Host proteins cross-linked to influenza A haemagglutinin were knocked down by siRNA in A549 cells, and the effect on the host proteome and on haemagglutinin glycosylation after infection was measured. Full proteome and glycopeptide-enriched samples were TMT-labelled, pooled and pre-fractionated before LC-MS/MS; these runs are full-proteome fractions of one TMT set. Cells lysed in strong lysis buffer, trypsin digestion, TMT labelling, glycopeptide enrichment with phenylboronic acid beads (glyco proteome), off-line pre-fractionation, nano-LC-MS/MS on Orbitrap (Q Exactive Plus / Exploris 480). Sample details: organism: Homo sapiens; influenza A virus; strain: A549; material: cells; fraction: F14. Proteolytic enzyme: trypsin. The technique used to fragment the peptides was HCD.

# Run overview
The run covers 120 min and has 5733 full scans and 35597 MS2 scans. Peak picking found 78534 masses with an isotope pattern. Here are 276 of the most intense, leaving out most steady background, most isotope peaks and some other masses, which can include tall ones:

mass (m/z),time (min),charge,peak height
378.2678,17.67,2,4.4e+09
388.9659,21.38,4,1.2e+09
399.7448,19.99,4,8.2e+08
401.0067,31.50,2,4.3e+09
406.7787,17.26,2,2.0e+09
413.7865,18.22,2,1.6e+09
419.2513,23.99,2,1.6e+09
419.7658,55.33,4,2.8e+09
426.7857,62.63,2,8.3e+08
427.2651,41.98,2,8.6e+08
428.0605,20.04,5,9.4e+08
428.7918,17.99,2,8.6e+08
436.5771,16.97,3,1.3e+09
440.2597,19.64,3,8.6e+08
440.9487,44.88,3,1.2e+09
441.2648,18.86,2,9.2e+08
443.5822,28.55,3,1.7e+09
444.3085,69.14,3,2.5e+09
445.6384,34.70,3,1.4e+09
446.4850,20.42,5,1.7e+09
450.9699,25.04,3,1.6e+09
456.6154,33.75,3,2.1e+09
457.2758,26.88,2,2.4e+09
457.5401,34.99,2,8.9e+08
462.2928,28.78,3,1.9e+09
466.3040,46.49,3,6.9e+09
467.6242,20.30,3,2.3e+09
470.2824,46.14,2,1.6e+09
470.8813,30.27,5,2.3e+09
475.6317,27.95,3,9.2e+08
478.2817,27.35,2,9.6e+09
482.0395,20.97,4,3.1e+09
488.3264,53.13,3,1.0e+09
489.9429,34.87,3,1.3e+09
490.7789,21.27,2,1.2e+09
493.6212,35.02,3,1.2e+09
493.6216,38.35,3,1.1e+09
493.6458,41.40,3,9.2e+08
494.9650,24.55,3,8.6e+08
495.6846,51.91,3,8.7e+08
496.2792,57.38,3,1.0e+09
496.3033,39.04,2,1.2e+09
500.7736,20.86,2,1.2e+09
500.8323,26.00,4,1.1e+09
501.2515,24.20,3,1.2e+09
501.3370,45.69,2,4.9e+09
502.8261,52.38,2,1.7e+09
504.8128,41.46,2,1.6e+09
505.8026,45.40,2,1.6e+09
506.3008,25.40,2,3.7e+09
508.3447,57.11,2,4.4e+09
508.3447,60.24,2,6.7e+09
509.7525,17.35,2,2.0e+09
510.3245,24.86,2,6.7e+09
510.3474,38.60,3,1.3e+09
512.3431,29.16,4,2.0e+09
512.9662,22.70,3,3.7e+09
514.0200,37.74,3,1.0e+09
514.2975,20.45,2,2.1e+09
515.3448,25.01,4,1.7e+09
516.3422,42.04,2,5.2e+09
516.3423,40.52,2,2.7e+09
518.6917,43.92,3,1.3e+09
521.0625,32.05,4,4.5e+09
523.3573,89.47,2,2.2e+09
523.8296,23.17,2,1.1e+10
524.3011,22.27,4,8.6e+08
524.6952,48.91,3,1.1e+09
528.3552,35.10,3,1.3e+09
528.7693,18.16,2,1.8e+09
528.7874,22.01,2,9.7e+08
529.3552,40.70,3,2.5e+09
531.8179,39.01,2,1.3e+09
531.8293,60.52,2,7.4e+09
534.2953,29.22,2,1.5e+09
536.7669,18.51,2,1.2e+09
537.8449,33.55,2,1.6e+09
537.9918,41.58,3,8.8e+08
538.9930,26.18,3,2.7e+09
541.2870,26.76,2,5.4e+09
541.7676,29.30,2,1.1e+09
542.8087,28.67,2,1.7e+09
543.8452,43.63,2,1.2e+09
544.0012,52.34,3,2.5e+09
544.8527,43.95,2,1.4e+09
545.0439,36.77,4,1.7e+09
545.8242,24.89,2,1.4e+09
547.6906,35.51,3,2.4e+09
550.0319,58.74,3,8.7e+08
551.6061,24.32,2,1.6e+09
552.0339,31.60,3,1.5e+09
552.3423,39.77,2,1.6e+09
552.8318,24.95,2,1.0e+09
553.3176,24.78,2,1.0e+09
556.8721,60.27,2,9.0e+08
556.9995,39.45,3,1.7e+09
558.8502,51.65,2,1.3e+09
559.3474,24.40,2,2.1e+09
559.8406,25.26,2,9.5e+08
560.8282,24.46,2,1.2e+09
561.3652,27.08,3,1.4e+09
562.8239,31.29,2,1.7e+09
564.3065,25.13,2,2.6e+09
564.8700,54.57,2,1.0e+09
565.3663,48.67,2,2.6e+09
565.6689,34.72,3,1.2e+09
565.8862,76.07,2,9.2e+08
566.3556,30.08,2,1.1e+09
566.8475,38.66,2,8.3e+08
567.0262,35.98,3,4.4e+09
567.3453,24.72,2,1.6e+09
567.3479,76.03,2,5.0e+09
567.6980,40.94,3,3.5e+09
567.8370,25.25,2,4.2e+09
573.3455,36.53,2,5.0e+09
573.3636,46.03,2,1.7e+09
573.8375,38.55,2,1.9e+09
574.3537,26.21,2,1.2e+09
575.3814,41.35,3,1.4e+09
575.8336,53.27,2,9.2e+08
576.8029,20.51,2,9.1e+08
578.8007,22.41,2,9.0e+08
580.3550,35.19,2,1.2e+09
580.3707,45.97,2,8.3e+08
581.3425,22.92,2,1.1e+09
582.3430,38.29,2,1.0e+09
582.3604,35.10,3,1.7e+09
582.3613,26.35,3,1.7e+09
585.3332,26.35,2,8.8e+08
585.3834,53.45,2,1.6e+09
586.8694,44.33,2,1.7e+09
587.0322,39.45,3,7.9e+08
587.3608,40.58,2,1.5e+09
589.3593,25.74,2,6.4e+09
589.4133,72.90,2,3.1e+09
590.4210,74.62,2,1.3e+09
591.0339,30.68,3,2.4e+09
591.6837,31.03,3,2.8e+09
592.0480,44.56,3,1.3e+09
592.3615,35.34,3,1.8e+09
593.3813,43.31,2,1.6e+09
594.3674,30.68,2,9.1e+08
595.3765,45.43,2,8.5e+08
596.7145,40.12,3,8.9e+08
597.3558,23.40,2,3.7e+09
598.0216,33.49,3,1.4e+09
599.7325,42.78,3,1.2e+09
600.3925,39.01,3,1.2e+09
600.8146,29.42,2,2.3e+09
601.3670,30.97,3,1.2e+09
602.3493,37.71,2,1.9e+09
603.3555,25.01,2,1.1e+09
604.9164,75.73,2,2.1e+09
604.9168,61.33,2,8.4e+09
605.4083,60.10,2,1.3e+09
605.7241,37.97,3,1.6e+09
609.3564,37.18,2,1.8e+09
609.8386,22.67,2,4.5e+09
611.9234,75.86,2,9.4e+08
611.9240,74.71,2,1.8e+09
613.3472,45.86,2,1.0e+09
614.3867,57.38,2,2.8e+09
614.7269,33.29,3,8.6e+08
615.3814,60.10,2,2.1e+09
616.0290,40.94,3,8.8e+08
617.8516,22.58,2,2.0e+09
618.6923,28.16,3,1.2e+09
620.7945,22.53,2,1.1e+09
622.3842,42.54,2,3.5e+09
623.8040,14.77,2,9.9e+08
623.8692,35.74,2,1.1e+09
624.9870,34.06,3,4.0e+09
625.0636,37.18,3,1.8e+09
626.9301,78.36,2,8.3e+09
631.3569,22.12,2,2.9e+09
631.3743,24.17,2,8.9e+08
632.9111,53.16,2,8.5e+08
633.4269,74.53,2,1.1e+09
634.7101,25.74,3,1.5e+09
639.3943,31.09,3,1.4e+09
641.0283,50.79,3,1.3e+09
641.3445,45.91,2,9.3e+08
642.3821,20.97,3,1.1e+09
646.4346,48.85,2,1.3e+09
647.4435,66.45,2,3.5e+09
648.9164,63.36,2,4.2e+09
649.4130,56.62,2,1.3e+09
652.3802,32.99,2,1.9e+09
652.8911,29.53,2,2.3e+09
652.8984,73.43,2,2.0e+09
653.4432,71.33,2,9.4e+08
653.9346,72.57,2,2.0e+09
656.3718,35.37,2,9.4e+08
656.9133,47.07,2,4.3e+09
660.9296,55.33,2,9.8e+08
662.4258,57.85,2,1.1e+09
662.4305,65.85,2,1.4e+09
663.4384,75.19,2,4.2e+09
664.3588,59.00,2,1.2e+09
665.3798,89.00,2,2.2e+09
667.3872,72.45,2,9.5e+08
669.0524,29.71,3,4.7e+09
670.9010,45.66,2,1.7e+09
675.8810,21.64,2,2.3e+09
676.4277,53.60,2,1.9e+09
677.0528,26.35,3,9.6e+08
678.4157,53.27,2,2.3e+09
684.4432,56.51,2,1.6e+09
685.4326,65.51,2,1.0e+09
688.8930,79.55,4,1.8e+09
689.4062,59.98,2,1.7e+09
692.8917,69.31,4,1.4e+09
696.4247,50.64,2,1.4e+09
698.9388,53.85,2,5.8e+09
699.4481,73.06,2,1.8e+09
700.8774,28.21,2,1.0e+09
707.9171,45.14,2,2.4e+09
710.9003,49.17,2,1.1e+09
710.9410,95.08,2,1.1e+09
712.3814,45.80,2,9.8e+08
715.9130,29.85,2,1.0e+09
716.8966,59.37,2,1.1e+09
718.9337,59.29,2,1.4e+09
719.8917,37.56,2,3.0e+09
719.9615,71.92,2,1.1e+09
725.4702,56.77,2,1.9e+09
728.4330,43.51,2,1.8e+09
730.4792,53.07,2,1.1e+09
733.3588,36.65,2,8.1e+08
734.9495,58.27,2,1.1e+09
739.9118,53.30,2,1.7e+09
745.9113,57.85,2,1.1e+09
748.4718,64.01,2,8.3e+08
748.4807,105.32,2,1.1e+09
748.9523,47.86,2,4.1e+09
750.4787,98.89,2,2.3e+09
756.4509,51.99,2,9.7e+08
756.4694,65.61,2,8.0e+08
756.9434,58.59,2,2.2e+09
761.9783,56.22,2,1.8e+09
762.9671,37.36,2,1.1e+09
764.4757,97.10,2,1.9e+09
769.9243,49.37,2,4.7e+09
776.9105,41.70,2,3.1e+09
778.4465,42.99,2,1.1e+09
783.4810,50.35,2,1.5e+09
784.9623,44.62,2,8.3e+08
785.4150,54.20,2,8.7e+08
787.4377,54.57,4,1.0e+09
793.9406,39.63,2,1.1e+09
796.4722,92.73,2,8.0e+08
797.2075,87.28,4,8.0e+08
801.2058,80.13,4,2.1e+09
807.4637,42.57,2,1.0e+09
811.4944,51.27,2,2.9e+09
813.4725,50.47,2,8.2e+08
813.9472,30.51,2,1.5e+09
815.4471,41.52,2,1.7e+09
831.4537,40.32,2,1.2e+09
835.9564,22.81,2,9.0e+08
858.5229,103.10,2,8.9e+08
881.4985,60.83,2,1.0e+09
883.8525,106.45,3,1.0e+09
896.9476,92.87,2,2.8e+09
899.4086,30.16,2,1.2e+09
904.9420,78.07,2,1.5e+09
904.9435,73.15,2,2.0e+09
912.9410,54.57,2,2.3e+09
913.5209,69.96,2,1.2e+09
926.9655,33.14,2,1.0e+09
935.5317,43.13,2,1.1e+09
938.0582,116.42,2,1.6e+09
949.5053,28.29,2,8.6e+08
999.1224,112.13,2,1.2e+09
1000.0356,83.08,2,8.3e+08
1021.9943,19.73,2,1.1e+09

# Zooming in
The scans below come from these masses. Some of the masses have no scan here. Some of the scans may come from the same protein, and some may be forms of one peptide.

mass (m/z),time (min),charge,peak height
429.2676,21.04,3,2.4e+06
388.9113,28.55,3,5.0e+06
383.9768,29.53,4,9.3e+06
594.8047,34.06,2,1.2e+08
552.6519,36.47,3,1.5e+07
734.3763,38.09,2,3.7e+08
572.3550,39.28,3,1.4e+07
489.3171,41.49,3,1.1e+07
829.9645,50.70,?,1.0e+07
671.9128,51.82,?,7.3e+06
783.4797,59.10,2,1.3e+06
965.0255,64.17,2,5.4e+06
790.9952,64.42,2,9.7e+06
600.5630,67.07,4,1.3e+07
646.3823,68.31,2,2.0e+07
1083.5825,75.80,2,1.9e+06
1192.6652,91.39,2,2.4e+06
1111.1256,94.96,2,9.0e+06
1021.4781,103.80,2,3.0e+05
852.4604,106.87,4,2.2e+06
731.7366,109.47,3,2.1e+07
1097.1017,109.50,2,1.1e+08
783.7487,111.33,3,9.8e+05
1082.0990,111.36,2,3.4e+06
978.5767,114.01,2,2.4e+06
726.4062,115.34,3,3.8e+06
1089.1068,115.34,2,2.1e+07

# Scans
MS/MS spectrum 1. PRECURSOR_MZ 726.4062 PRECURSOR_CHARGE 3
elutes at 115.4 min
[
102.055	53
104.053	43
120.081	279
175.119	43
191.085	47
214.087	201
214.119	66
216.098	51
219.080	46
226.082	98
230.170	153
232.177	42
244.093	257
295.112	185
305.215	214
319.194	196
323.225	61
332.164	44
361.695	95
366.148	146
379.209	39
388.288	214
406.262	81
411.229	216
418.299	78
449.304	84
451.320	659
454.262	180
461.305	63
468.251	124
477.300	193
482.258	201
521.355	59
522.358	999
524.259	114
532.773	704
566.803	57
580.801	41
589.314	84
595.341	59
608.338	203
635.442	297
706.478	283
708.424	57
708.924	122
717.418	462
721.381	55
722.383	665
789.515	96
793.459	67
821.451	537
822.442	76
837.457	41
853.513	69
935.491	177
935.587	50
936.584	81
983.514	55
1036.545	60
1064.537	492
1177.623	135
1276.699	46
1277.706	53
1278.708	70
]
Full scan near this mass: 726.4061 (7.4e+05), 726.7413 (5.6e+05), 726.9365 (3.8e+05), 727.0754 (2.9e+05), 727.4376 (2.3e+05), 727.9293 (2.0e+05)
Candidate sequences:
1. [TMTpro]-TAMNVNEIFM[Oxidation]AIAK[TMTpro] - confident, 99%
From: Ras-related protein Rab-5C (RAB5C, P51148)
Explained peaks: 522.36 y2; 722.38 b4; 451.32 y1; 821.45 b5; 1064.54 b7; 635.44 y3; 706.48 y4; 120.08 immonium F; 244.09 int(NE); 305.22 cleaved tag; 608.34 b3; 477.30 b2; 295.11 int(FM[Oxidation]); 935.49 b6; 366.15 int(FM[Oxidation]A); 1177.62 b8; 226.08 int(NE-H2O); 789.52 y5-CH4SO; 449.30 a2; 406.26 b1; 936.58 y6-CH4SO; 853.51 y5; 793.46 a5; 214.12 int(NV); 1036.55 a7; 102.06 immonium E; 216.10 int(NE-CO); 191.09 int(M[Oxidation]A-CO); 219.08 int(M[Oxidation]A); 332.16 int(M[Oxidation]AI); 104.05 immonium M

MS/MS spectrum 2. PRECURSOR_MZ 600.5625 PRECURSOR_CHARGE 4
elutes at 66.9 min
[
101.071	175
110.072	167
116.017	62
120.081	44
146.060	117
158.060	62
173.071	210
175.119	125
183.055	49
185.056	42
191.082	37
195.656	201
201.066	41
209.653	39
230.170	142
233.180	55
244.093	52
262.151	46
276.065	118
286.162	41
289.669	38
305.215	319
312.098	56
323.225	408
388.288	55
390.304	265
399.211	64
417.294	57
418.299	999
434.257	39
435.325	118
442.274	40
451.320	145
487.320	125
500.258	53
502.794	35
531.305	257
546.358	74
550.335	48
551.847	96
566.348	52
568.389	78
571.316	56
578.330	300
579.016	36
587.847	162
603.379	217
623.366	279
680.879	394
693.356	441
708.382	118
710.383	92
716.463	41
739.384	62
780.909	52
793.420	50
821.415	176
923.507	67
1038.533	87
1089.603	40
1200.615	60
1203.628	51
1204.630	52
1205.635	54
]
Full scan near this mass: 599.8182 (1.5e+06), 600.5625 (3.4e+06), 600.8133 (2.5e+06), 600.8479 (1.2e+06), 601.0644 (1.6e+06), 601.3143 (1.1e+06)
Candidate sequences: unassigned

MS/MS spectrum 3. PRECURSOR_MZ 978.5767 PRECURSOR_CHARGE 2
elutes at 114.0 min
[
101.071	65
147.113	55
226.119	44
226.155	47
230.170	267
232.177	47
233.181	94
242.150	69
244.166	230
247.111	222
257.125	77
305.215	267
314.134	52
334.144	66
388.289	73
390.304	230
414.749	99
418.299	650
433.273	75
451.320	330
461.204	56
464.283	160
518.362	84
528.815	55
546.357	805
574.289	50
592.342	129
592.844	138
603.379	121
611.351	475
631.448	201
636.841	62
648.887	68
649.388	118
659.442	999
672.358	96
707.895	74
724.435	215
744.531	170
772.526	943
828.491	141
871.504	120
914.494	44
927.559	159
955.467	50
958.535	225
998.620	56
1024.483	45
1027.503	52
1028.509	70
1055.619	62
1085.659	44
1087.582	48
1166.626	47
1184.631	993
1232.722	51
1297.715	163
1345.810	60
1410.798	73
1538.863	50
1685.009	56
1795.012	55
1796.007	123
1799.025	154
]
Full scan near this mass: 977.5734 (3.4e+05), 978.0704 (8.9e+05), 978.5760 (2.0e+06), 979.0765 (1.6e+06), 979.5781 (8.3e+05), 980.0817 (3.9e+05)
Candidate sequences:
1. [TMTpro]-LQLLPESFIC[Carbamidomethyl]K[TMTpro] - confident, 99%
From: F-box only protein 7 (FBXO7, Q9Y3I1)
Explained peaks: 659.44 b3; 1184.63 y7; 772.53 b4; 546.36 b2; 418.30 b1; 611.35 y2; 451.32 y1; 305.22 cleaved tag; 390.30 a1; 958.54 y5; 724.44 y3; 631.45 a3; 744.53 a4; 1297.72 y8; 871.50 y4; 518.36 a2; 1410.80 y9; 242.15 int(QL); 101.07 immonium Q; 1345.81 b9; 461.20 int(PESF); 998.62 b6; 314.13 int(PES); 1232.72 b8; 574.29 int(PESFI); 1538.86 y10; 1087.58 y6; 1166.63 y7-H2O; 1085.66 b7

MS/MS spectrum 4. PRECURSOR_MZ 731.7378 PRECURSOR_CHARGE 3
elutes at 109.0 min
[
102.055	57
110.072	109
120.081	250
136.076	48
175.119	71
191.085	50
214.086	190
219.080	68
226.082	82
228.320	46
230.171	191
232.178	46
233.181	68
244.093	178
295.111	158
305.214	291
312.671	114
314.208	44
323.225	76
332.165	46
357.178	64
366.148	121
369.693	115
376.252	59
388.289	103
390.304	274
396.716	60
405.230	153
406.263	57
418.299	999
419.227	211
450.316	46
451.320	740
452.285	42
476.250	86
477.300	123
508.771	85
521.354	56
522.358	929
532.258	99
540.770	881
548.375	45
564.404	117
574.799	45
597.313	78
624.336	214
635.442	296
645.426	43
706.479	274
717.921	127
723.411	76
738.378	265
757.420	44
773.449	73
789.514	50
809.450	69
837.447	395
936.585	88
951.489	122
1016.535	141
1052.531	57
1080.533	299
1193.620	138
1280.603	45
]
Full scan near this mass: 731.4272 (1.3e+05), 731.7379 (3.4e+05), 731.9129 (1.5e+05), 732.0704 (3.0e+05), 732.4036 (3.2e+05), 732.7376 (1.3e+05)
Against scan 1, the neutral mass is about 15.99 Da heavier. Recurring here: scan 1's b1, b2, y1, y2, y3 and y4. Moved by the same mass: that scan's b3 to 624.34, b4 to 738.38, b5 to 837.45, b6 to 951.49, b7 to 1080.53.
Candidate sequences:
1. [TMTpro]-TAM[Oxidation]NVNEIFM[Oxidation]AIAK[TMTpro] - fairly confident, 90%
2. [TMTpro]-TSMNVNEIFM[Oxidation]AIAK[TMTpro] - doubtful, 10%
Another sequence also explains some of the peaks.
From: Ras-related protein Rab-5C (RAB5C, P51148)
Explained peaks, assuming the first: 522.36 y2; 451.32 y1; 837.45 b5; 1080.53 b7; 635.44 y3; 305.21 cleaved tag; 706.48 y4; 738.38 b4; 120.08 immonium F; 624.34 b3; 1016.54 b7-CH4SO; 1193.62 b8; 477.30 b2; 951.49 b6; 366.15 int(FM[Oxidation]A); 936.59 y6-CH4SO; 773.45 b5-CH4SO; 809.45 a5; 357.18 int(NEI); 102.06 immonium E; 406.26 b1; 1052.53 a7; 789.51 y5-CH4SO; 332.17 int(M[Oxidation]AI)

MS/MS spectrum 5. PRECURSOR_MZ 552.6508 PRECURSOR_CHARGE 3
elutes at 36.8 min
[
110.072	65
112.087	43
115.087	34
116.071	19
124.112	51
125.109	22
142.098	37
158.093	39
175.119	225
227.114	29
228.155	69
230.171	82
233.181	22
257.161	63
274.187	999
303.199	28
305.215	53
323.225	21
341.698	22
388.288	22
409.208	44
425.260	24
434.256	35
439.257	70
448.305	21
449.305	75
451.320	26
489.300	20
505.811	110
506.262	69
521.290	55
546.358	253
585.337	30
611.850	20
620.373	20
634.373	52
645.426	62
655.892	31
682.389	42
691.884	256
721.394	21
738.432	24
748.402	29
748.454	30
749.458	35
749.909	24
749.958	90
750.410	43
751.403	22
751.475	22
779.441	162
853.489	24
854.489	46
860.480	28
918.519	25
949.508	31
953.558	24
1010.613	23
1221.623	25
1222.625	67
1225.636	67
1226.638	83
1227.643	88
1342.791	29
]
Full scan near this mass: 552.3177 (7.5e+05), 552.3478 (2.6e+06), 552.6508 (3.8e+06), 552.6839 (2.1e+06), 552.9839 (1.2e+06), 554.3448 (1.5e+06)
Candidate sequences:
1. [TMTpro]-ESISRPPPVDVR - confident, 99%
From: SR-related and CTD-associated factor 8 (SCAF8, Q9UPN6)
Explained peaks: 274.19 y2; 691.88 b10^2+; 175.12 y1; 779.44 y7; 439.26 b5^2+; 506.26 int(PPPVD); 257.16 y2-NH3; 521.29 b2; 305.22 cleaved tag; 634.37 b3; 409.21 int(PPVD); 112.09 immonium R-NH3; 682.39 y6; 158.09 y1-NH3; 434.26 b1; 585.34 y5; 860.48 b5-NH3; 918.52 y8-NH3; 341.70 y6^2+; 611.85 y11^2+

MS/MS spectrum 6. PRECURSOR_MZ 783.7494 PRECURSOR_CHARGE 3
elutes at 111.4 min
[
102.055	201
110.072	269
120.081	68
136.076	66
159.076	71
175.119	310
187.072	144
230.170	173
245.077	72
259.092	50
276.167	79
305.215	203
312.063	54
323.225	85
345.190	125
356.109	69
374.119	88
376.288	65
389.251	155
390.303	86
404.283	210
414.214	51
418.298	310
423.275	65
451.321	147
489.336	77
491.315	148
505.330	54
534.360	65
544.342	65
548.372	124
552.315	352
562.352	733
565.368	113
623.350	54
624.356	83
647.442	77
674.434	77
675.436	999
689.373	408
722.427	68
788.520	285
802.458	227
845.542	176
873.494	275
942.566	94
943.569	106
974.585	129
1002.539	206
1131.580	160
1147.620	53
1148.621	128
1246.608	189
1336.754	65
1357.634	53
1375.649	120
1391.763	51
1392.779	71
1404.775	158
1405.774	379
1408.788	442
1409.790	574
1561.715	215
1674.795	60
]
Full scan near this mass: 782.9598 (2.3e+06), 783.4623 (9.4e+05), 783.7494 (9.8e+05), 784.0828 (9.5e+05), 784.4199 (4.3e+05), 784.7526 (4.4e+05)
Candidate sequences:
1. [TMTpro]-VSALLGEEDEEALHYLTR - confident, 99%
From: Protein SET (SET, Q01105)
Explained peaks: 675.44 b4; 562.35 b3; 689.37 y5; 552.32 y4; 175.12 y1; 788.52 b5; 873.49 y7; 110.07 immonium H; 802.46 y6; 1561.72 y13; 404.28 b1; 1002.54 y8; 305.22 cleaved tag; 102.06 immonium E; 1246.61 y10; 845.54 b6; 1131.58 y9; 389.25 y3; 491.32 b2; 187.07 int(GE); 974.59 b7; 345.19 y5^2+; 1375.65 y11; 374.12 int(EED); 276.17 y2; 647.44 a4; 245.08 int(ED); 159.08 int(SA); 356.11 int(EED-H2O); 136.08 immonium Y; 376.29 a1; 544.34 b3-H2O; 534.36 a3; 1674.80 y14; 1357.63 y11-H2O; 414.21 int(LHY); 259.09 int(EE)

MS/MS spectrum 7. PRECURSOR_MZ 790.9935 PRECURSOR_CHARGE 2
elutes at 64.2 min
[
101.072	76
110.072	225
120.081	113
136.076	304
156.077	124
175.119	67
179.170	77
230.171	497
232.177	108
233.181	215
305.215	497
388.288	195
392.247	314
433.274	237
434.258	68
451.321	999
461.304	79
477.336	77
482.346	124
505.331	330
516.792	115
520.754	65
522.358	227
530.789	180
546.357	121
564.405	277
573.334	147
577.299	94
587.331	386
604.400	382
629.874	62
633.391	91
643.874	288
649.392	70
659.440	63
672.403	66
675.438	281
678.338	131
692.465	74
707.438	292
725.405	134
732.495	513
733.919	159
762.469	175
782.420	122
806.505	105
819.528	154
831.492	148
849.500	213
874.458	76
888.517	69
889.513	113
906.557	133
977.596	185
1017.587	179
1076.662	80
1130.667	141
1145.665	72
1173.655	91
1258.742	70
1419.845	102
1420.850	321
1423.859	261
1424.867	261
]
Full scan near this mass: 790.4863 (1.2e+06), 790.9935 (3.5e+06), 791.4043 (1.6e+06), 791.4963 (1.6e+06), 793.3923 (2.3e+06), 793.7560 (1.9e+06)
Candidate sequences:
1. [TMTpro]-SLVASSPALK[TMTpro] - fairly confident, 90%
From: HEAT repeat-containing protein 5A (HEATR5A, Q86XA9)
Explained peaks: 451.32 y1; 732.50 y4; 305.22 cleaved tag; 604.40 b3; 505.33 b2; 392.25 b1; 675.44 b4; 564.41 y2; 849.50 b6; 977.60 y7; 1017.59 b8; 762.47 b5; 819.53 y5; 831.49 b6-H2O; 1130.67 b9; 906.56 y6; 1076.66 y8; 477.34 a2

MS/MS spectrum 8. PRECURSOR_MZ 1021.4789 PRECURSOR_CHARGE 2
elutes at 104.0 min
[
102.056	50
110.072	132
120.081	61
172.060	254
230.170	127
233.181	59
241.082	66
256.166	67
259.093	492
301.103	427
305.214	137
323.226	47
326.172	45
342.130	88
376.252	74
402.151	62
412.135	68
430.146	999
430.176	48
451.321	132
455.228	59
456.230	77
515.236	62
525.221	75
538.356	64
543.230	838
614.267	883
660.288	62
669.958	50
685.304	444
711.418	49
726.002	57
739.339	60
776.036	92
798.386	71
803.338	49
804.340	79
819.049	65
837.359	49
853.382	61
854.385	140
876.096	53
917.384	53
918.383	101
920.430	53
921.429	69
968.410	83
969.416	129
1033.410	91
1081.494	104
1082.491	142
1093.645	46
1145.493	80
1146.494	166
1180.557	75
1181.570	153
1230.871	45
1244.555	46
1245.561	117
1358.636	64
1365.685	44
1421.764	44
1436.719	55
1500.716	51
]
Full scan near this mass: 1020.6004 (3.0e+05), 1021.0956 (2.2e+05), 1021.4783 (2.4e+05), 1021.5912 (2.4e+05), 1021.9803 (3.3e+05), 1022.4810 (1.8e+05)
Candidate sequences: no confident match

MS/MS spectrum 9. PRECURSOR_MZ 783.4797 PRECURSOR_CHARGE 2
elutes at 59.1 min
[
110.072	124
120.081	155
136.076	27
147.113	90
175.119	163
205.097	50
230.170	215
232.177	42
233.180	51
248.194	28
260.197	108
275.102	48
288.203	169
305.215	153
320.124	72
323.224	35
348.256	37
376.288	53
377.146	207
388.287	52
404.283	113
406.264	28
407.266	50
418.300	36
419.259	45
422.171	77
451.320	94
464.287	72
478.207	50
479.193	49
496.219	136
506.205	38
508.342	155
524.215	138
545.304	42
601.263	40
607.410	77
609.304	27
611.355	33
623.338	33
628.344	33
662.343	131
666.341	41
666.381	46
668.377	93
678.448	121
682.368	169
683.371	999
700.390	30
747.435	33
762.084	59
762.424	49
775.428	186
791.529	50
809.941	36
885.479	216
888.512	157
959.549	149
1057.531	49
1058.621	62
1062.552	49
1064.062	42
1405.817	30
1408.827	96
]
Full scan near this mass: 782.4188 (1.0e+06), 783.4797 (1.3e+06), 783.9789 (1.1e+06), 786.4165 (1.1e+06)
Candidate sequences:
1. [TMTpro]-NNELIAVGK[TMTpro] - confident, 99%
From: CCN family member 1 (CCN1, O00622)
Explained peaks: 775.43 b4; 888.51 b5; 508.34 y2; 305.22 cleaved tag; 959.55 b6; 662.34 b3; 678.45 y4; 451.32 y1; 607.41 y3; 1058.62 b7; 791.53 y5; 419.26 b1; 747.44 a4

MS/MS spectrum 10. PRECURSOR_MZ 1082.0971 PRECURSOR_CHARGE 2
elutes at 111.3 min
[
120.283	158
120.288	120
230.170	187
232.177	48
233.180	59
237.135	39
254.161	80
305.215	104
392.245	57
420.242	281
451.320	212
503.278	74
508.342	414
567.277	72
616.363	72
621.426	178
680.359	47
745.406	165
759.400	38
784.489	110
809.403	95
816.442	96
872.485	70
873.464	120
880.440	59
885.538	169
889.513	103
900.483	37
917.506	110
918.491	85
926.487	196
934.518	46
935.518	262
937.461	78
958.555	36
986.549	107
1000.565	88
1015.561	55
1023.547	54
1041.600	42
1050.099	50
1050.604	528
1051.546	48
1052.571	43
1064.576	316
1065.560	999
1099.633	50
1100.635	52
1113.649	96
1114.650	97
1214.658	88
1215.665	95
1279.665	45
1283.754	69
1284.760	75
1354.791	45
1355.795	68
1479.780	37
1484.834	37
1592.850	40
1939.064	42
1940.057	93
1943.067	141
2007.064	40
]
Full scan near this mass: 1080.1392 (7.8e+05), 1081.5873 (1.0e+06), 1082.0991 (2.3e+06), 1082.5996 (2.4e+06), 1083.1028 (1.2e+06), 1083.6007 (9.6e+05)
Candidate sequences:
1. [TMTpro]-DM[Oxidation]LEAGILDTYLGK[TMTpro] - confident, 99%
From: T-complex protein 1 subunit theta (CCT8, P50990)
Explained peaks: 508.34 y2; 420.24 b1; 451.32 y1; 621.43 y3; 885.54 y5; 745.41 b4-CH4SO; 873.46 b6-CH4SO; 784.49 y4; 986.55 b7-CH4SO; 305.22 cleaved tag; 1114.65 y7 isotope; 1113.65 y7; 816.44 b5-CH4SO; 809.40 b4; 1215.67 b9-CH4SO isotope; 1000.57 y6; 1214.66 b9-CH4SO; 937.46 b6; 1284.76 y9 isotope; 503.28 b2-CH4SO; 616.36 b3-CH4SO; 567.28 b2; 872.49 y13^2+; 1283.75 y9; 1355.80 y10 isotope; 880.44 b5; 392.25 a1; 1100.64 b8-CH4SO isotope; 1050.10 parent-CH4SO^2+; 1099.63 b8-CH4SO; 680.36 b3; 1354.79 y10

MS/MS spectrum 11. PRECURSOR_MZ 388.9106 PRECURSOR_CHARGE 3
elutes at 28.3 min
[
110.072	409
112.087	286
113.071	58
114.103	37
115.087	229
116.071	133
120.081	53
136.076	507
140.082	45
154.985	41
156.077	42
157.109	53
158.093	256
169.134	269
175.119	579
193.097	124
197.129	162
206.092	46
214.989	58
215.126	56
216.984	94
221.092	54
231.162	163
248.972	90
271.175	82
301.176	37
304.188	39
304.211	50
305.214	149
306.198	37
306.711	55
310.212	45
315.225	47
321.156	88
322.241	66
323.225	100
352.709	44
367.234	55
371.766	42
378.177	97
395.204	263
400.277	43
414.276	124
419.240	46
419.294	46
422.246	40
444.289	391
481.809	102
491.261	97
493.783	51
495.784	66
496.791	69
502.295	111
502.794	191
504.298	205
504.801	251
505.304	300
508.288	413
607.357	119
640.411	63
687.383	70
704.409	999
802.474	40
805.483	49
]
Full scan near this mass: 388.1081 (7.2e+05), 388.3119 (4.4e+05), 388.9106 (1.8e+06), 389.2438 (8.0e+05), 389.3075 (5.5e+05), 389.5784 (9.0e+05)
Candidate sequences:
1. [TMTpro]-RPVLGYR - confident, 99%
From: AT-rich interactive domain-containing protein 4B (ARID4B, Q4LE39)
Explained peaks: 704.41 y6; 175.12 y1; 136.08 immonium Y; 508.29 y4; 112.09 immonium R-NH3; 169.13 int(PV-CO); 395.20 y3; 158.09 y1-NH3; 231.16 b1^2+; 197.13 int(PV); 305.21 cleaved tag; 193.10 int(GY-CO); 414.28 b5^2+; 607.36 y5; 378.18 y3-NH3; 491.26 y4-NH3; 321.16 y2-NH3; 271.18 b2-NH3^2+; 687.38 y6-NH3; 640.41 b3-NH3; 367.23 int(PVLG); 221.09 int(GY); 157.11 y1-H2O; 310.21 int(PVL); 352.71 y6^2+

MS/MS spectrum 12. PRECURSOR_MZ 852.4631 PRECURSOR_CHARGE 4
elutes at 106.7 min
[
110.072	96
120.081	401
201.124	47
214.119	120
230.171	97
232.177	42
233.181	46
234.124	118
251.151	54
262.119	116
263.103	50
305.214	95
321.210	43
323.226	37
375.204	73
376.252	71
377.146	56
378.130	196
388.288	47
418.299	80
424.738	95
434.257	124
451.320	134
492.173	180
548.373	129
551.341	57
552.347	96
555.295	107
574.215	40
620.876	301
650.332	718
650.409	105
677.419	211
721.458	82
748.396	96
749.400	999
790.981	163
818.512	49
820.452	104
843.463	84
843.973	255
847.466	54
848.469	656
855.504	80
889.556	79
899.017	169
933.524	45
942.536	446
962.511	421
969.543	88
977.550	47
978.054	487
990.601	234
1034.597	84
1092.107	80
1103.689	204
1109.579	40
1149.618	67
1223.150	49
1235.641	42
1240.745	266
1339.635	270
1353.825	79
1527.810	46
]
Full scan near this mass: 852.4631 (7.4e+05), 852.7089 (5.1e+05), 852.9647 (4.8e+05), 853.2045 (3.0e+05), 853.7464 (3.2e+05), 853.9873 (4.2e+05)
Candidate sequences:
1. [TMTpro]-ETDVVNFDDIASSENLLHLTANRPK[TMTpro] - confident, 99%
From: CD2-associated protein (CD2AP, Q9Y5K6)
Explained peaks: 749.40 b4; 650.33 b3; 848.47 b5; 978.05 y15^2+; 942.54 y14^2+; 962.51 b6; 120.08 immonium F; 620.88 y8^2+; 1339.64 b9; 1240.75 y8; 990.60 y6; 677.42 y9^2+; 1103.69 y7; 378.13 int(FDD); 492.17 int(NFDD); 899.02 y13^2+; 790.98 y11^2+; 451.32 y1; 548.37 y2; 434.26 b1; 214.12 int(VN); 234.12 int(NF-CO); 262.12 int(NF); 110.07 immonium H; 552.35 y7^2+; 305.21 cleaved tag; 969.54 y15-NH3^2+; 1034.60 y16^2+; 1092.11 y17^2+; 855.50 y12^2+; 889.56 y5; 1353.83 y9; 1149.62 y18^2+; 377.15 int(NFD); 251.15 int(LH); 263.10 int(FD); 1223.15 y19^2+; 818.51 y4; 933.52 y14-H2O^2+; 1109.58 b7

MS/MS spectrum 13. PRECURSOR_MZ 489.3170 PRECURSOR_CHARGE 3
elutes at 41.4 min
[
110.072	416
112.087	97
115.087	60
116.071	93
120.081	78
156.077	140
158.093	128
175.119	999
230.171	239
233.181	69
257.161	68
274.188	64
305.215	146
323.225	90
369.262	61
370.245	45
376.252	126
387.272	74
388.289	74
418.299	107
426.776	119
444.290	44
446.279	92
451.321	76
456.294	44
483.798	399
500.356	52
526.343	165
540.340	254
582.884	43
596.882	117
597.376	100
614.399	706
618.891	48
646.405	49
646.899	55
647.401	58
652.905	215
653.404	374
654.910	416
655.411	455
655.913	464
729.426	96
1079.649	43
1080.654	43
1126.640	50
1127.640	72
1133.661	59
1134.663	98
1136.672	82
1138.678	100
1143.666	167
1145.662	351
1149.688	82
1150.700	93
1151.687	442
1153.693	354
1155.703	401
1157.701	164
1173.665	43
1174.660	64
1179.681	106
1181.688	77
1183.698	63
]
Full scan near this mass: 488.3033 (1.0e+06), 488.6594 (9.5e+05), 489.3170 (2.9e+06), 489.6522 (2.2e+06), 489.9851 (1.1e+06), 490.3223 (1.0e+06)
Candidate sequences:
1. [TMTpro]-K[TMTpro]DNILVR - confident, 99%
From: AT-rich interactive domain-containing protein 4B (ARID4B, Q4LE39)
Explained peaks: 175.12 y1; 614.40 y5; 483.80 b3^2+; 540.34 b4^2+; 305.22 cleaved tag; 158.09 y1-NH3; 426.78 b2^2+; 596.88 b5^2+; 597.38 y5-NH3; 112.09 immonium R-NH3; 729.43 y6; 387.27 y3; 257.16 y2-NH3; 274.19 y2; 369.26 b1^2+; 500.36 y4; 370.25 y3-NH3

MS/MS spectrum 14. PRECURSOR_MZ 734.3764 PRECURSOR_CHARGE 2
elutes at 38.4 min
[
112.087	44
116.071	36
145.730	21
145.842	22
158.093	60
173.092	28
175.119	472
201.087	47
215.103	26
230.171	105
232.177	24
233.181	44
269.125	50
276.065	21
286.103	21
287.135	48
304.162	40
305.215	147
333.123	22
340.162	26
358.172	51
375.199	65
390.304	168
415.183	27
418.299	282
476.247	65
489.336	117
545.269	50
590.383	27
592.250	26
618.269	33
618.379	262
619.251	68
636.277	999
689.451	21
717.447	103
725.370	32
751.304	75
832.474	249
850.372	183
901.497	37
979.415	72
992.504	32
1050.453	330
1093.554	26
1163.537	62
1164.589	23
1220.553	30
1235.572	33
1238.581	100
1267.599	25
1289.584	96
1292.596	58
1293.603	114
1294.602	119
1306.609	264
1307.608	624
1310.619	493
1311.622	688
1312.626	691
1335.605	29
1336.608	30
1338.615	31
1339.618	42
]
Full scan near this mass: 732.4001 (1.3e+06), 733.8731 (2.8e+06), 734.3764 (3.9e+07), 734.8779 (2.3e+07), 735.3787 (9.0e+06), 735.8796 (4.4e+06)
Candidate sequences:
1. [TMTpro]-IAEVDC[Carbamidomethyl]TAER - confident, 99%
From: Thioredoxin domain-containing protein 5 (TXNDC5, Q8NBS9)
Explained peaks: 636.28 y5; 175.12 y1; 1050.45 y9; 418.30 b1; 618.38 b3; 832.47 b5; 850.37 y7; 390.30 a1; 305.22 cleaved tag; 489.34 b2; 717.45 b4; 751.30 y6; 979.42 y8; 619.25 y5-NH3; 476.25 y4; 375.20 y3; 158.09 y1-NH3; 358.17 y3-NH3; 287.14 y2-NH3; 201.09 int(AE); 112.09 immonium R-NH3; 304.16 y2; 618.27 y5-H2O; 992.50 b6; 725.37 parent-H2O^2+; 173.09 int(TA); 590.38 a3; 415.18 int(AEVD); 1093.55 b7; 215.10 int(VD); 1164.59 b8; 333.12 int(C[Carbamidomethyl]TA); 276.07 int(DC[Carbamidomethyl]); 689.45 a4

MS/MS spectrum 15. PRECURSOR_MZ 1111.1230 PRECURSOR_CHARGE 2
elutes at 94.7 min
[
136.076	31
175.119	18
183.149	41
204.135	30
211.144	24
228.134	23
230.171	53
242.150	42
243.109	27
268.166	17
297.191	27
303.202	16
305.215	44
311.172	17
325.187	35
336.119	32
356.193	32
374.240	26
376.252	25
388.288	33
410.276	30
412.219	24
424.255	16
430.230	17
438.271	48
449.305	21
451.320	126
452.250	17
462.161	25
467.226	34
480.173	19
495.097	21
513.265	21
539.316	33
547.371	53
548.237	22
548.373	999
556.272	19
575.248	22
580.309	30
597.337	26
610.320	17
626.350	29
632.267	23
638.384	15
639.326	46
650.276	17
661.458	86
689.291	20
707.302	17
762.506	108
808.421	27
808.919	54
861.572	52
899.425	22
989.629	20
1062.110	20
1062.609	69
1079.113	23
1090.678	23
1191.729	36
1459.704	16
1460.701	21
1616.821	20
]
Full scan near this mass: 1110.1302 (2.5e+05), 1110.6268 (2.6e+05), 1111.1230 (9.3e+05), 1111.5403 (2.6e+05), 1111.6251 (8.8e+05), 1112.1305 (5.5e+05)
Candidate sequences:
1. GSYGDLGGPIITTQVTIPK[TMTpro] - confident, 99%
From: Heterogeneous nuclear ribonucleoprotein K (HNRNPK, P61978)
Explained peaks: 548.37 y2; 451.32 y1; 762.51 y4; 661.46 y3; 861.57 y5; 305.22 cleaved tag; 183.15 int(PI-CO); 1191.73 y8; 325.19 int(LGGP); 336.12 int(YGD); 136.08 immonium Y; 462.16 b5-H2O; 211.14 int(PI); 228.13 int(QV); 1090.68 y7; 632.27 b7-H2O; 575.25 b6-H2O; 899.43 b10-H2O; 689.29 b8-H2O; 989.63 y6; 480.17 b5; 268.17 int(GPI); 707.30 b8; 430.23 int(TTQV); 650.28 b7

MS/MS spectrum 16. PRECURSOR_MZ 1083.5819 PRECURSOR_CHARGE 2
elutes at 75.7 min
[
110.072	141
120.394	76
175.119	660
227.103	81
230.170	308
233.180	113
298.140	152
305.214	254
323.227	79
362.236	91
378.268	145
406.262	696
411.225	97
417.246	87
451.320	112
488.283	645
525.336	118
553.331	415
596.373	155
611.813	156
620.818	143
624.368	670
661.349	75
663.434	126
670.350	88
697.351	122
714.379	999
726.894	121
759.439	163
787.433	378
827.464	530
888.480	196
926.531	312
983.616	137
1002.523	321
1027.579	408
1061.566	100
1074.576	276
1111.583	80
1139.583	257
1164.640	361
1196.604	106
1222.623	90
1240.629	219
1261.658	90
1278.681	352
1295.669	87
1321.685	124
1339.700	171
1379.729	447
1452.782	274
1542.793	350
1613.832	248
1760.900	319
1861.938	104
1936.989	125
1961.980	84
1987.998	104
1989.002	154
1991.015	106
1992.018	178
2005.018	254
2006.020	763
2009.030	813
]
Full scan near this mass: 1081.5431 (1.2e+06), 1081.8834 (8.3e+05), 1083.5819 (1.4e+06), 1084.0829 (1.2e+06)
Candidate sequences:
1. [TMTpro]-TFAYTNHTVLPEALER - confident, 99%
From: Glycogen phosphorylase, liver form (PYGL, P06737)
Explained peaks: 714.38 y6; 406.26 b1; 624.37 b3; 175.12 y1; 488.28 y4; 827.46 y7; 1379.73 y12; 553.33 b2; 1027.58 y9; 787.43 b4; 1164.64 y10; 1278.68 y11; 1542.79 y13; 1002.52 b6; 1760.90 y15; 926.53 y8; 1074.58 parent-H2O^2+; 1452.78 b10; 1139.58 b7; 305.21 cleaved tag; 1613.83 y14; 1240.63 b8; 888.48 b5; 1339.70 b9; 759.44 a4; 611.81 b8-H2O^2+; 596.37 a3; 298.14 int(PEA); 378.27 a1; 620.82 b8^2+; 110.07 immonium H; 1321.69 b9-H2O; 697.35 y6-NH3; 726.89 b10^2+; 525.34 a2; 411.23 int(LPEA); 1222.62 b8-H2O; 1261.66 y11-NH3; 670.35 b9^2+; 417.25 y3; 227.10 int(PE); 1111.58 a7; 661.35 b9-H2O^2+

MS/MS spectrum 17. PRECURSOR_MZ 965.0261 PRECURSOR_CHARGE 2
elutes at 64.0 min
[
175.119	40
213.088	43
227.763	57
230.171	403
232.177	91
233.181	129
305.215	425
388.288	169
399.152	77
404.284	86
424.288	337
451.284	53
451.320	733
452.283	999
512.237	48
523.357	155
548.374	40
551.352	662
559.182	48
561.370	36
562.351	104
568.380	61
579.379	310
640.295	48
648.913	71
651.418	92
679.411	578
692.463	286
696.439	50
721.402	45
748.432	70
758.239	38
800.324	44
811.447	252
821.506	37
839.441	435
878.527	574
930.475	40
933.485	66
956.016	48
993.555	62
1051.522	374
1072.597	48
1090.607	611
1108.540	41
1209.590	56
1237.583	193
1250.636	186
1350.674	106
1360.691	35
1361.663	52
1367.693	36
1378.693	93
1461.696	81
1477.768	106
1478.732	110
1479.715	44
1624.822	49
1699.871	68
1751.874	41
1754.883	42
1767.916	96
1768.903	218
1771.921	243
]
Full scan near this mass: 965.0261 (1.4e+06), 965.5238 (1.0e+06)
Candidate sequences:
1. [TMTpro]-FVQC[Carbamidomethyl]PDGELQK[TMTpro] - confident, 99%
From: RuvB-like 2 (RUVBL2, Q9Y230)
Explained peaks: 452.28 b1; 451.32 y1; 551.35 b2; 1090.61 y7; 679.41 b3; 878.53 y5; 839.44 b4; 305.22 cleaved tag; 1051.52 b6; 424.29 a1; 579.38 y2; 692.46 y3; 811.45 a4; 1237.58 b8; 1250.64 y8; 523.36 a2; 1478.73 b10; 1350.67 b9; 1477.77 y10; 562.35 y2-NH3; 1378.69 y9; 651.42 a3; 1461.70 b10-NH3; 399.15 int(PDGE); 993.56 y6; 1209.59 a8; 1361.66 y9-NH3; 956.02 parent-H2O^2+; 512.24 int(PDGEL); 640.30 int(PDGELQ); 1072.60 y7-H2O; 213.09 int(PD); 1108.54 b7; 821.51 y4; 561.37 y2-H2O; 1360.69 y9-H2O

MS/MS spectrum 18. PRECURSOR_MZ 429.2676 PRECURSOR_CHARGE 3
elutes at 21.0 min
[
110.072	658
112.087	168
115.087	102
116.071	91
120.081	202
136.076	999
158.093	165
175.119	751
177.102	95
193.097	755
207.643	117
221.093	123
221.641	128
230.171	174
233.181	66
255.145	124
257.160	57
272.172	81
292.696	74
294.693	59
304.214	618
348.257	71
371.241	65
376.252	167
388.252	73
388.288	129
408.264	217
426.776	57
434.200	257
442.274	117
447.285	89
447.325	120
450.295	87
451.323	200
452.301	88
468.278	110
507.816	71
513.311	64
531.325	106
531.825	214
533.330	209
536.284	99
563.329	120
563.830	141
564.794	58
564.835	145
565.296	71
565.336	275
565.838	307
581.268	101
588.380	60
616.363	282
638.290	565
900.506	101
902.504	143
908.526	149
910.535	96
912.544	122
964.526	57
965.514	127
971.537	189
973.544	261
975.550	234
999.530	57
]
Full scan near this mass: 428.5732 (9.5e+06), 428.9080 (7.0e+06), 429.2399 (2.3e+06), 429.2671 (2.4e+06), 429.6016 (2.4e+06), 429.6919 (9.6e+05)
Candidate sequences: none found

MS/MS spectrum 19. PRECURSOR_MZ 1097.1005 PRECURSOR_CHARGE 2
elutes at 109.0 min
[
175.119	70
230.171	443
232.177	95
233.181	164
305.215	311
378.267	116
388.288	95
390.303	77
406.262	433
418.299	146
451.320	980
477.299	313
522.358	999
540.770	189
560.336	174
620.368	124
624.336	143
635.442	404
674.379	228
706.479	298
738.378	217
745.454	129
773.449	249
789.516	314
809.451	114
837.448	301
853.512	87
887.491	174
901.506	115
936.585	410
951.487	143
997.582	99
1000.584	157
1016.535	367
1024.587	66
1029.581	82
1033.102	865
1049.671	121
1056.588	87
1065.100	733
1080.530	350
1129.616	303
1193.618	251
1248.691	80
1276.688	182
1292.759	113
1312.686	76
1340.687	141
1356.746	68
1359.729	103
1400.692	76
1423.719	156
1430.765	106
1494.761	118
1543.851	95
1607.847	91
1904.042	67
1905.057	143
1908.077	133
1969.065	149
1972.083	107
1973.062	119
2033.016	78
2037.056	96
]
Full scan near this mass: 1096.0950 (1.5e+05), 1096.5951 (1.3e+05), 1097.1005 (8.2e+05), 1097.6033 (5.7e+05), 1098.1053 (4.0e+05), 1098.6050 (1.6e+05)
Same neutral mass as scan 4, at another charge and at about the same time. Shared peaks include scan 4's b5, b6, b7, b8, y1, y2, y3 and y4.
Candidate sequences:
1. [TMTpro]-TAM[Oxidation]NVNEIFM[Oxidation]AIAK[TMTpro] - fairly confident, 90%
2. [TMTpro]-TSMNVNEIFM[Oxidation]AIAK[TMTpro] - doubtful, 5%
Another sequence also explains some of the peaks.
From: Ras-related protein Rab-5C (RAB5C, P51148)
Explained peaks, assuming the first: 522.36 y2; 451.32 y1; 1065.10 parent-CH4SO^2+; 406.26 b1; 936.59 y6-CH4SO; 635.44 y3; 1016.54 b7-CH4SO; 1080.53 b7; 789.52 y5-CH4SO; 477.30 b2; 305.22 cleaved tag; 1129.62 b8-CH4SO; 837.45 b5; 706.48 y4; 1193.62 b8; 773.45 b5-CH4SO; 674.38 b4-CH4SO; 738.38 b4; 1276.69 b9-CH4SO; 887.49 b6-CH4SO; 560.34 b3-CH4SO; 1000.58 y6; 1423.72 b10-CH4SO; 624.34 b3; 951.49 b6; 1340.69 b9; 1049.67 y7-CH4SO; 1494.76 b11-CH4SO; 378.27 a1; 809.45 a5; 1292.76 y9-CH4SO; 1607.85 b12-CH4SO; 853.51 y5; 1312.69 a9; 1356.75 y9

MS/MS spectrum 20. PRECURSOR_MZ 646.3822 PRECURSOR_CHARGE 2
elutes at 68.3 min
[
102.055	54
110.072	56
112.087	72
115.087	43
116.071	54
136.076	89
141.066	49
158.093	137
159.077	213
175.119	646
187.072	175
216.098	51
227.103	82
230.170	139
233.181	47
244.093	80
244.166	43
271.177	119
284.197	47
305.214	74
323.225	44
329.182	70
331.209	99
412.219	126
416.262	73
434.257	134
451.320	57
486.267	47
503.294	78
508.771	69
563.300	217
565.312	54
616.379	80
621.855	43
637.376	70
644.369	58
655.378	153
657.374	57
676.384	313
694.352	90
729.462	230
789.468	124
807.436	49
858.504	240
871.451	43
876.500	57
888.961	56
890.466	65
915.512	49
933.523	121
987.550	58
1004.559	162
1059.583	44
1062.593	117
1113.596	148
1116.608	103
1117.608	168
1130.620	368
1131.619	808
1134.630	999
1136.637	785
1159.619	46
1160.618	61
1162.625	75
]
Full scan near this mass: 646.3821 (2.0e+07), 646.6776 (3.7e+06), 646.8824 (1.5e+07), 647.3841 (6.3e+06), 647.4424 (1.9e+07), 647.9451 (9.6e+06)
Candidate sequences:
1. [TMTpro]-EEILSGALR - confident, 98%
From: Rab3 GTPase-activating protein non-catalytic subunit (RAB3GAP2, Q9H2M9)
Explained peaks: 175.12 y1; 676.38 b3; 858.50 y8; 729.46 y7; 563.30 b2; 1004.56 b7; 158.09 y1-NH3; 434.26 b1; 789.47 b4; 933.52 b6; 271.18 y2-NH3; 616.38 y6; 503.29 y5; 305.21 cleaved tag; 416.26 y4; 112.09 immonium R-NH3; 637.38 parent-H2O^2+; 329.18 int(LSGA); 876.50 b5; 102.06 immonium E; 216.10 int(SGA); 915.51 b6-H2O; 486.27 y5-NH3

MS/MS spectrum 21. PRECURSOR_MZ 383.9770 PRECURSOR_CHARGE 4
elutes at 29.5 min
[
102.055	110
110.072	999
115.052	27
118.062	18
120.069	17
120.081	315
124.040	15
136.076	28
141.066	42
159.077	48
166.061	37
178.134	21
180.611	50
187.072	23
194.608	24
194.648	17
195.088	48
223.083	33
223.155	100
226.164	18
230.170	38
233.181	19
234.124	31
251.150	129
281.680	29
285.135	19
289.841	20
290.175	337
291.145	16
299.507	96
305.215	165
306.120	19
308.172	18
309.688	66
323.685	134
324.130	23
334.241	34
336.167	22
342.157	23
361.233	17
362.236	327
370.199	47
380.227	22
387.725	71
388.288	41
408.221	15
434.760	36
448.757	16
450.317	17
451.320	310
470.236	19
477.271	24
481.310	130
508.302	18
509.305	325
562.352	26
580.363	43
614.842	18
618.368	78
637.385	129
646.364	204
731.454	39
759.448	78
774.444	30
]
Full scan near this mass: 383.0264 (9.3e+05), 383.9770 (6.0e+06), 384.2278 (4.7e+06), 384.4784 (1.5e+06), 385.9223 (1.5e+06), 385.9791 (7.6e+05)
Candidate sequences:
1. [TMTpro]-GFHLHGEK[TMTpro] - confident, 99%
From: Na(+)/H(+) exchange regulatory cofactor NHE-RF1 (NHERF1, O14745) (or a close relative)
Explained peaks: 110.07 immonium H; 362.24 b1; 509.31 b2; 120.08 immonium F; 451.32 y1; 646.36 b3; 305.22 cleaved tag; 323.69 b3^2+; 481.31 a2; 251.15 int(HL); 637.39 y3; 102.06 immonium E; 223.16 int(HL-CO); 299.51 b5^3+; 618.37 a3; 759.45 b4; 387.73 y4^2+; 159.08 int(GE-CO); 195.09 int(HG); 580.36 y2; 731.45 a4; 334.24 a1; 774.44 y4; 281.68 y2-H2O^2+; 562.35 y2-H2O; 477.27 b6^2+; 187.07 int(GE); 324.13 int(HGE); 380.23 b4^2+; 285.14 int(FH); 306.12 int(HGE-H2O); 308.17 int(LHG); 226.16 y1^2+; 448.76 b5^2+

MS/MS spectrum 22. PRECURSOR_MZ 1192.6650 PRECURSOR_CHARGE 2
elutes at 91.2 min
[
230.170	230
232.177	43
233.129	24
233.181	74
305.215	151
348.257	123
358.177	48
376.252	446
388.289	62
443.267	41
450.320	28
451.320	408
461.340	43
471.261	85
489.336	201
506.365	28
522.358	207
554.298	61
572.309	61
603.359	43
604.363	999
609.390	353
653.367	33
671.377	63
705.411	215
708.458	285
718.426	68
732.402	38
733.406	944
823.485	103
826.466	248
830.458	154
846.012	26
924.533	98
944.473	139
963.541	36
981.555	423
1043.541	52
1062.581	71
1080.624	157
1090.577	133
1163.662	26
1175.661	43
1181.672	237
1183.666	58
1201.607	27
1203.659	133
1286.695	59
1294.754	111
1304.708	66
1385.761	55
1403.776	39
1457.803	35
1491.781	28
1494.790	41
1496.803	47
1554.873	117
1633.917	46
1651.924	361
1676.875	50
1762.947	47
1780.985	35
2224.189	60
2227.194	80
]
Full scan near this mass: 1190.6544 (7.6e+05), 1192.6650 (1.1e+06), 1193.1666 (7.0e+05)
Candidate sequences:
1. [TMTpro]-ALDEPPYLTVGTDVSAK[TMTpro] - confident, 99%
From: AT-rich interactive domain-containing protein 4B (ARID4B, Q4LE39)
Explained peaks: 604.36 b3; 733.41 b4; 376.25 b1; 981.56 y7; 451.32 y1; 1651.92 y13; 609.39 y3; 708.46 y4; 826.47 y13^2+; 1181.67 y9; 705.41 a4; 522.36 y2; 489.34 b2; 1080.62 y8; 830.46 b5; 305.22 cleaved tag; 1090.58 b7; 1203.66 b8; 348.26 a1; 1554.87 y12; 1294.75 y10; 823.49 y5; 924.53 y6; 471.26 int(PPYL); 1062.58 a7; 1304.71 b9; 671.38 int(PPYLTV); 572.31 int(PPYLT); 1286.70 b9-H2O; 1183.67 parent-H2O^2+; 1385.76 b10-H2O; 1676.88 b13; 358.18 int(PPY); 1762.95 y14-H2O; 1633.92 y13-H2O; 461.34 a2; 1175.66 a8; 1403.78 b10; 963.54 y7-H2O; 1163.66 y9-H2O

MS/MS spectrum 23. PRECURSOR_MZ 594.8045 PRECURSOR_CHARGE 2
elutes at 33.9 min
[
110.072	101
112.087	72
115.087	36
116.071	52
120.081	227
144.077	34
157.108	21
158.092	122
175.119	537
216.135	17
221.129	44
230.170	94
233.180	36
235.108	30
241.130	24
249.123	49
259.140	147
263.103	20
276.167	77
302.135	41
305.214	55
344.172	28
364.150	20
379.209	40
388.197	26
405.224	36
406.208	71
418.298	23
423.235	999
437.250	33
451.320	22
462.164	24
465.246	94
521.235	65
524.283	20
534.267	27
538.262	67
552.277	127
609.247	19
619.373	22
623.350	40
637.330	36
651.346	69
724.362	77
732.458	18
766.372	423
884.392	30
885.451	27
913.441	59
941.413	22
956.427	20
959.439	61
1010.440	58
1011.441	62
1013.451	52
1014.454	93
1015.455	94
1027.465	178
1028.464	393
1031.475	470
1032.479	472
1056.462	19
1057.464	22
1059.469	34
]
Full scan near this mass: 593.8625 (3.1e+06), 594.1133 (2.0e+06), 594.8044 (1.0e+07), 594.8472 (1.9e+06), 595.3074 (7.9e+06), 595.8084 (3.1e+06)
Candidate sequences:
1. [TMTpro]-C[Carbamidomethyl]SVDFTR - confident, 99%
From: Leukotriene A-4 hydrolase (LTA4H, P09960)
Explained peaks: 423.24 y3; 175.12 y1; 766.37 b4; 120.08 immonium F; 259.14 y2-NH3; 552.28 b2; 158.09 y1-NH3; 465.25 b1; 276.17 y2; 724.36 y6; 112.09 immonium R-NH3; 406.21 y3-NH3; 651.35 b3; 538.26 y4; 521.24 y4-NH3; 913.44 b5; 305.21 cleaved tag; 249.12 int(FT); 221.13 int(FT-CO); 302.14 int(SVD); 623.35 a3; 405.22 y3-H2O; 637.33 y5; 437.25 a1; 235.11 int(DF-CO); 534.27 b2-H2O; 885.45 a5; 157.11 y1-H2O; 524.28 a2; 263.10 int(DF); 364.15 int(DFT)

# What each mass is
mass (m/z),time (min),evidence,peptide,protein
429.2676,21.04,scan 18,unlabelled,-
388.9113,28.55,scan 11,[TMTpro]-RPVLGYR,ARID4B
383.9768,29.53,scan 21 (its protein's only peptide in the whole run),[TMTpro]-GFHLHGEK[TMTpro],NHERF1 (or a close relative) (rests on one peptide)
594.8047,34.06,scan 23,[TMTpro]-C[Carbamidomethyl]SVDFTR,LTA4H
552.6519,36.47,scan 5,[TMTpro]-ESISRPPPVDVR,SCAF8
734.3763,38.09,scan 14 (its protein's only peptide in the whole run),[TMTpro]-IAEVDC[Carbamidomethyl]TAER,TXNDC5 (rests on one peptide)
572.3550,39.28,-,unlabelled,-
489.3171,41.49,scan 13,[TMTpro]-K[TMTpro]DNILVR,ARID4B
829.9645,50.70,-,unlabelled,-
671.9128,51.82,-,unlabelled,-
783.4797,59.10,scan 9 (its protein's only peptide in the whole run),[TMTpro]-NNELIAVGK[TMTpro],CCN1 (rests on one peptide)
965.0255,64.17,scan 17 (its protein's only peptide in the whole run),[TMTpro]-FVQC[Carbamidomethyl]PDGELQK[TMTpro],RUVBL2 (rests on one peptide)
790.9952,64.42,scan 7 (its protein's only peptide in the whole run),[TMTpro]-SLVASSPALK[TMTpro],HEATR5A (rests on one peptide)
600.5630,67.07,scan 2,unlabelled,-
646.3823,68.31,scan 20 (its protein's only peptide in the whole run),[TMTpro]-EEILSGALR,RAB3GAP2 (rests on one peptide)
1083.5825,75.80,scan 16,[TMTpro]-TFAYTNHTVLPEALER,PYGL
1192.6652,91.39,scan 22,[TMTpro]-ALDEPPYLTVGTDVSAK[TMTpro],ARID4B
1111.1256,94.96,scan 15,GSYGDLGGPIITTQVTIPK[TMTpro],HNRNPK
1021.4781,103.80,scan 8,unlabelled,-
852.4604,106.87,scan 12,[TMTpro]-ETDVVNFDDIASSENLLHLTANRPK[TMTpro],CD2AP
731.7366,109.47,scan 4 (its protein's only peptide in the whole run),[TMTpro]-TAM[Oxidation]NVNEIFM[Oxidation]AIAK[TMTpro],RAB5C (rests on one peptide)
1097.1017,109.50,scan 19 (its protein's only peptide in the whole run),[TMTpro]-TAM[Oxidation]NVNEIFM[Oxidation]AIAK[TMTpro],RAB5C (rests on one peptide)
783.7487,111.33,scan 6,[TMTpro]-VSALLGEEDEEALHYLTR,SET
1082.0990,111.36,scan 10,[TMTpro]-DM[Oxidation]LEAGILDTYLGK[TMTpro],CCT8
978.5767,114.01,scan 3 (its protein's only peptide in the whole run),[TMTpro]-LQLLPESFIC[Carbamidomethyl]K[TMTpro],FBXO7 (rests on one peptide)
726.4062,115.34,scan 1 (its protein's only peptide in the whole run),[TMTpro]-TAMNVNEIFM[Oxidation]AIAK[TMTpro],RAB5C (rests on one peptide)
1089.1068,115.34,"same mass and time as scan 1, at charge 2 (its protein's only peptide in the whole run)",[TMTpro]-TAMNVNEIFM[Oxidation]AIAK[TMTpro],RAB5C (rests on one peptide)

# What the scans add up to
- Scans 11, 13 and 22: 3 peptides of AT-rich interactive domain-containing protein 4B (ARID4B, Q4LE39). These scans cover residues 3-19, 209-215 and 330-336 of its 1312 residues.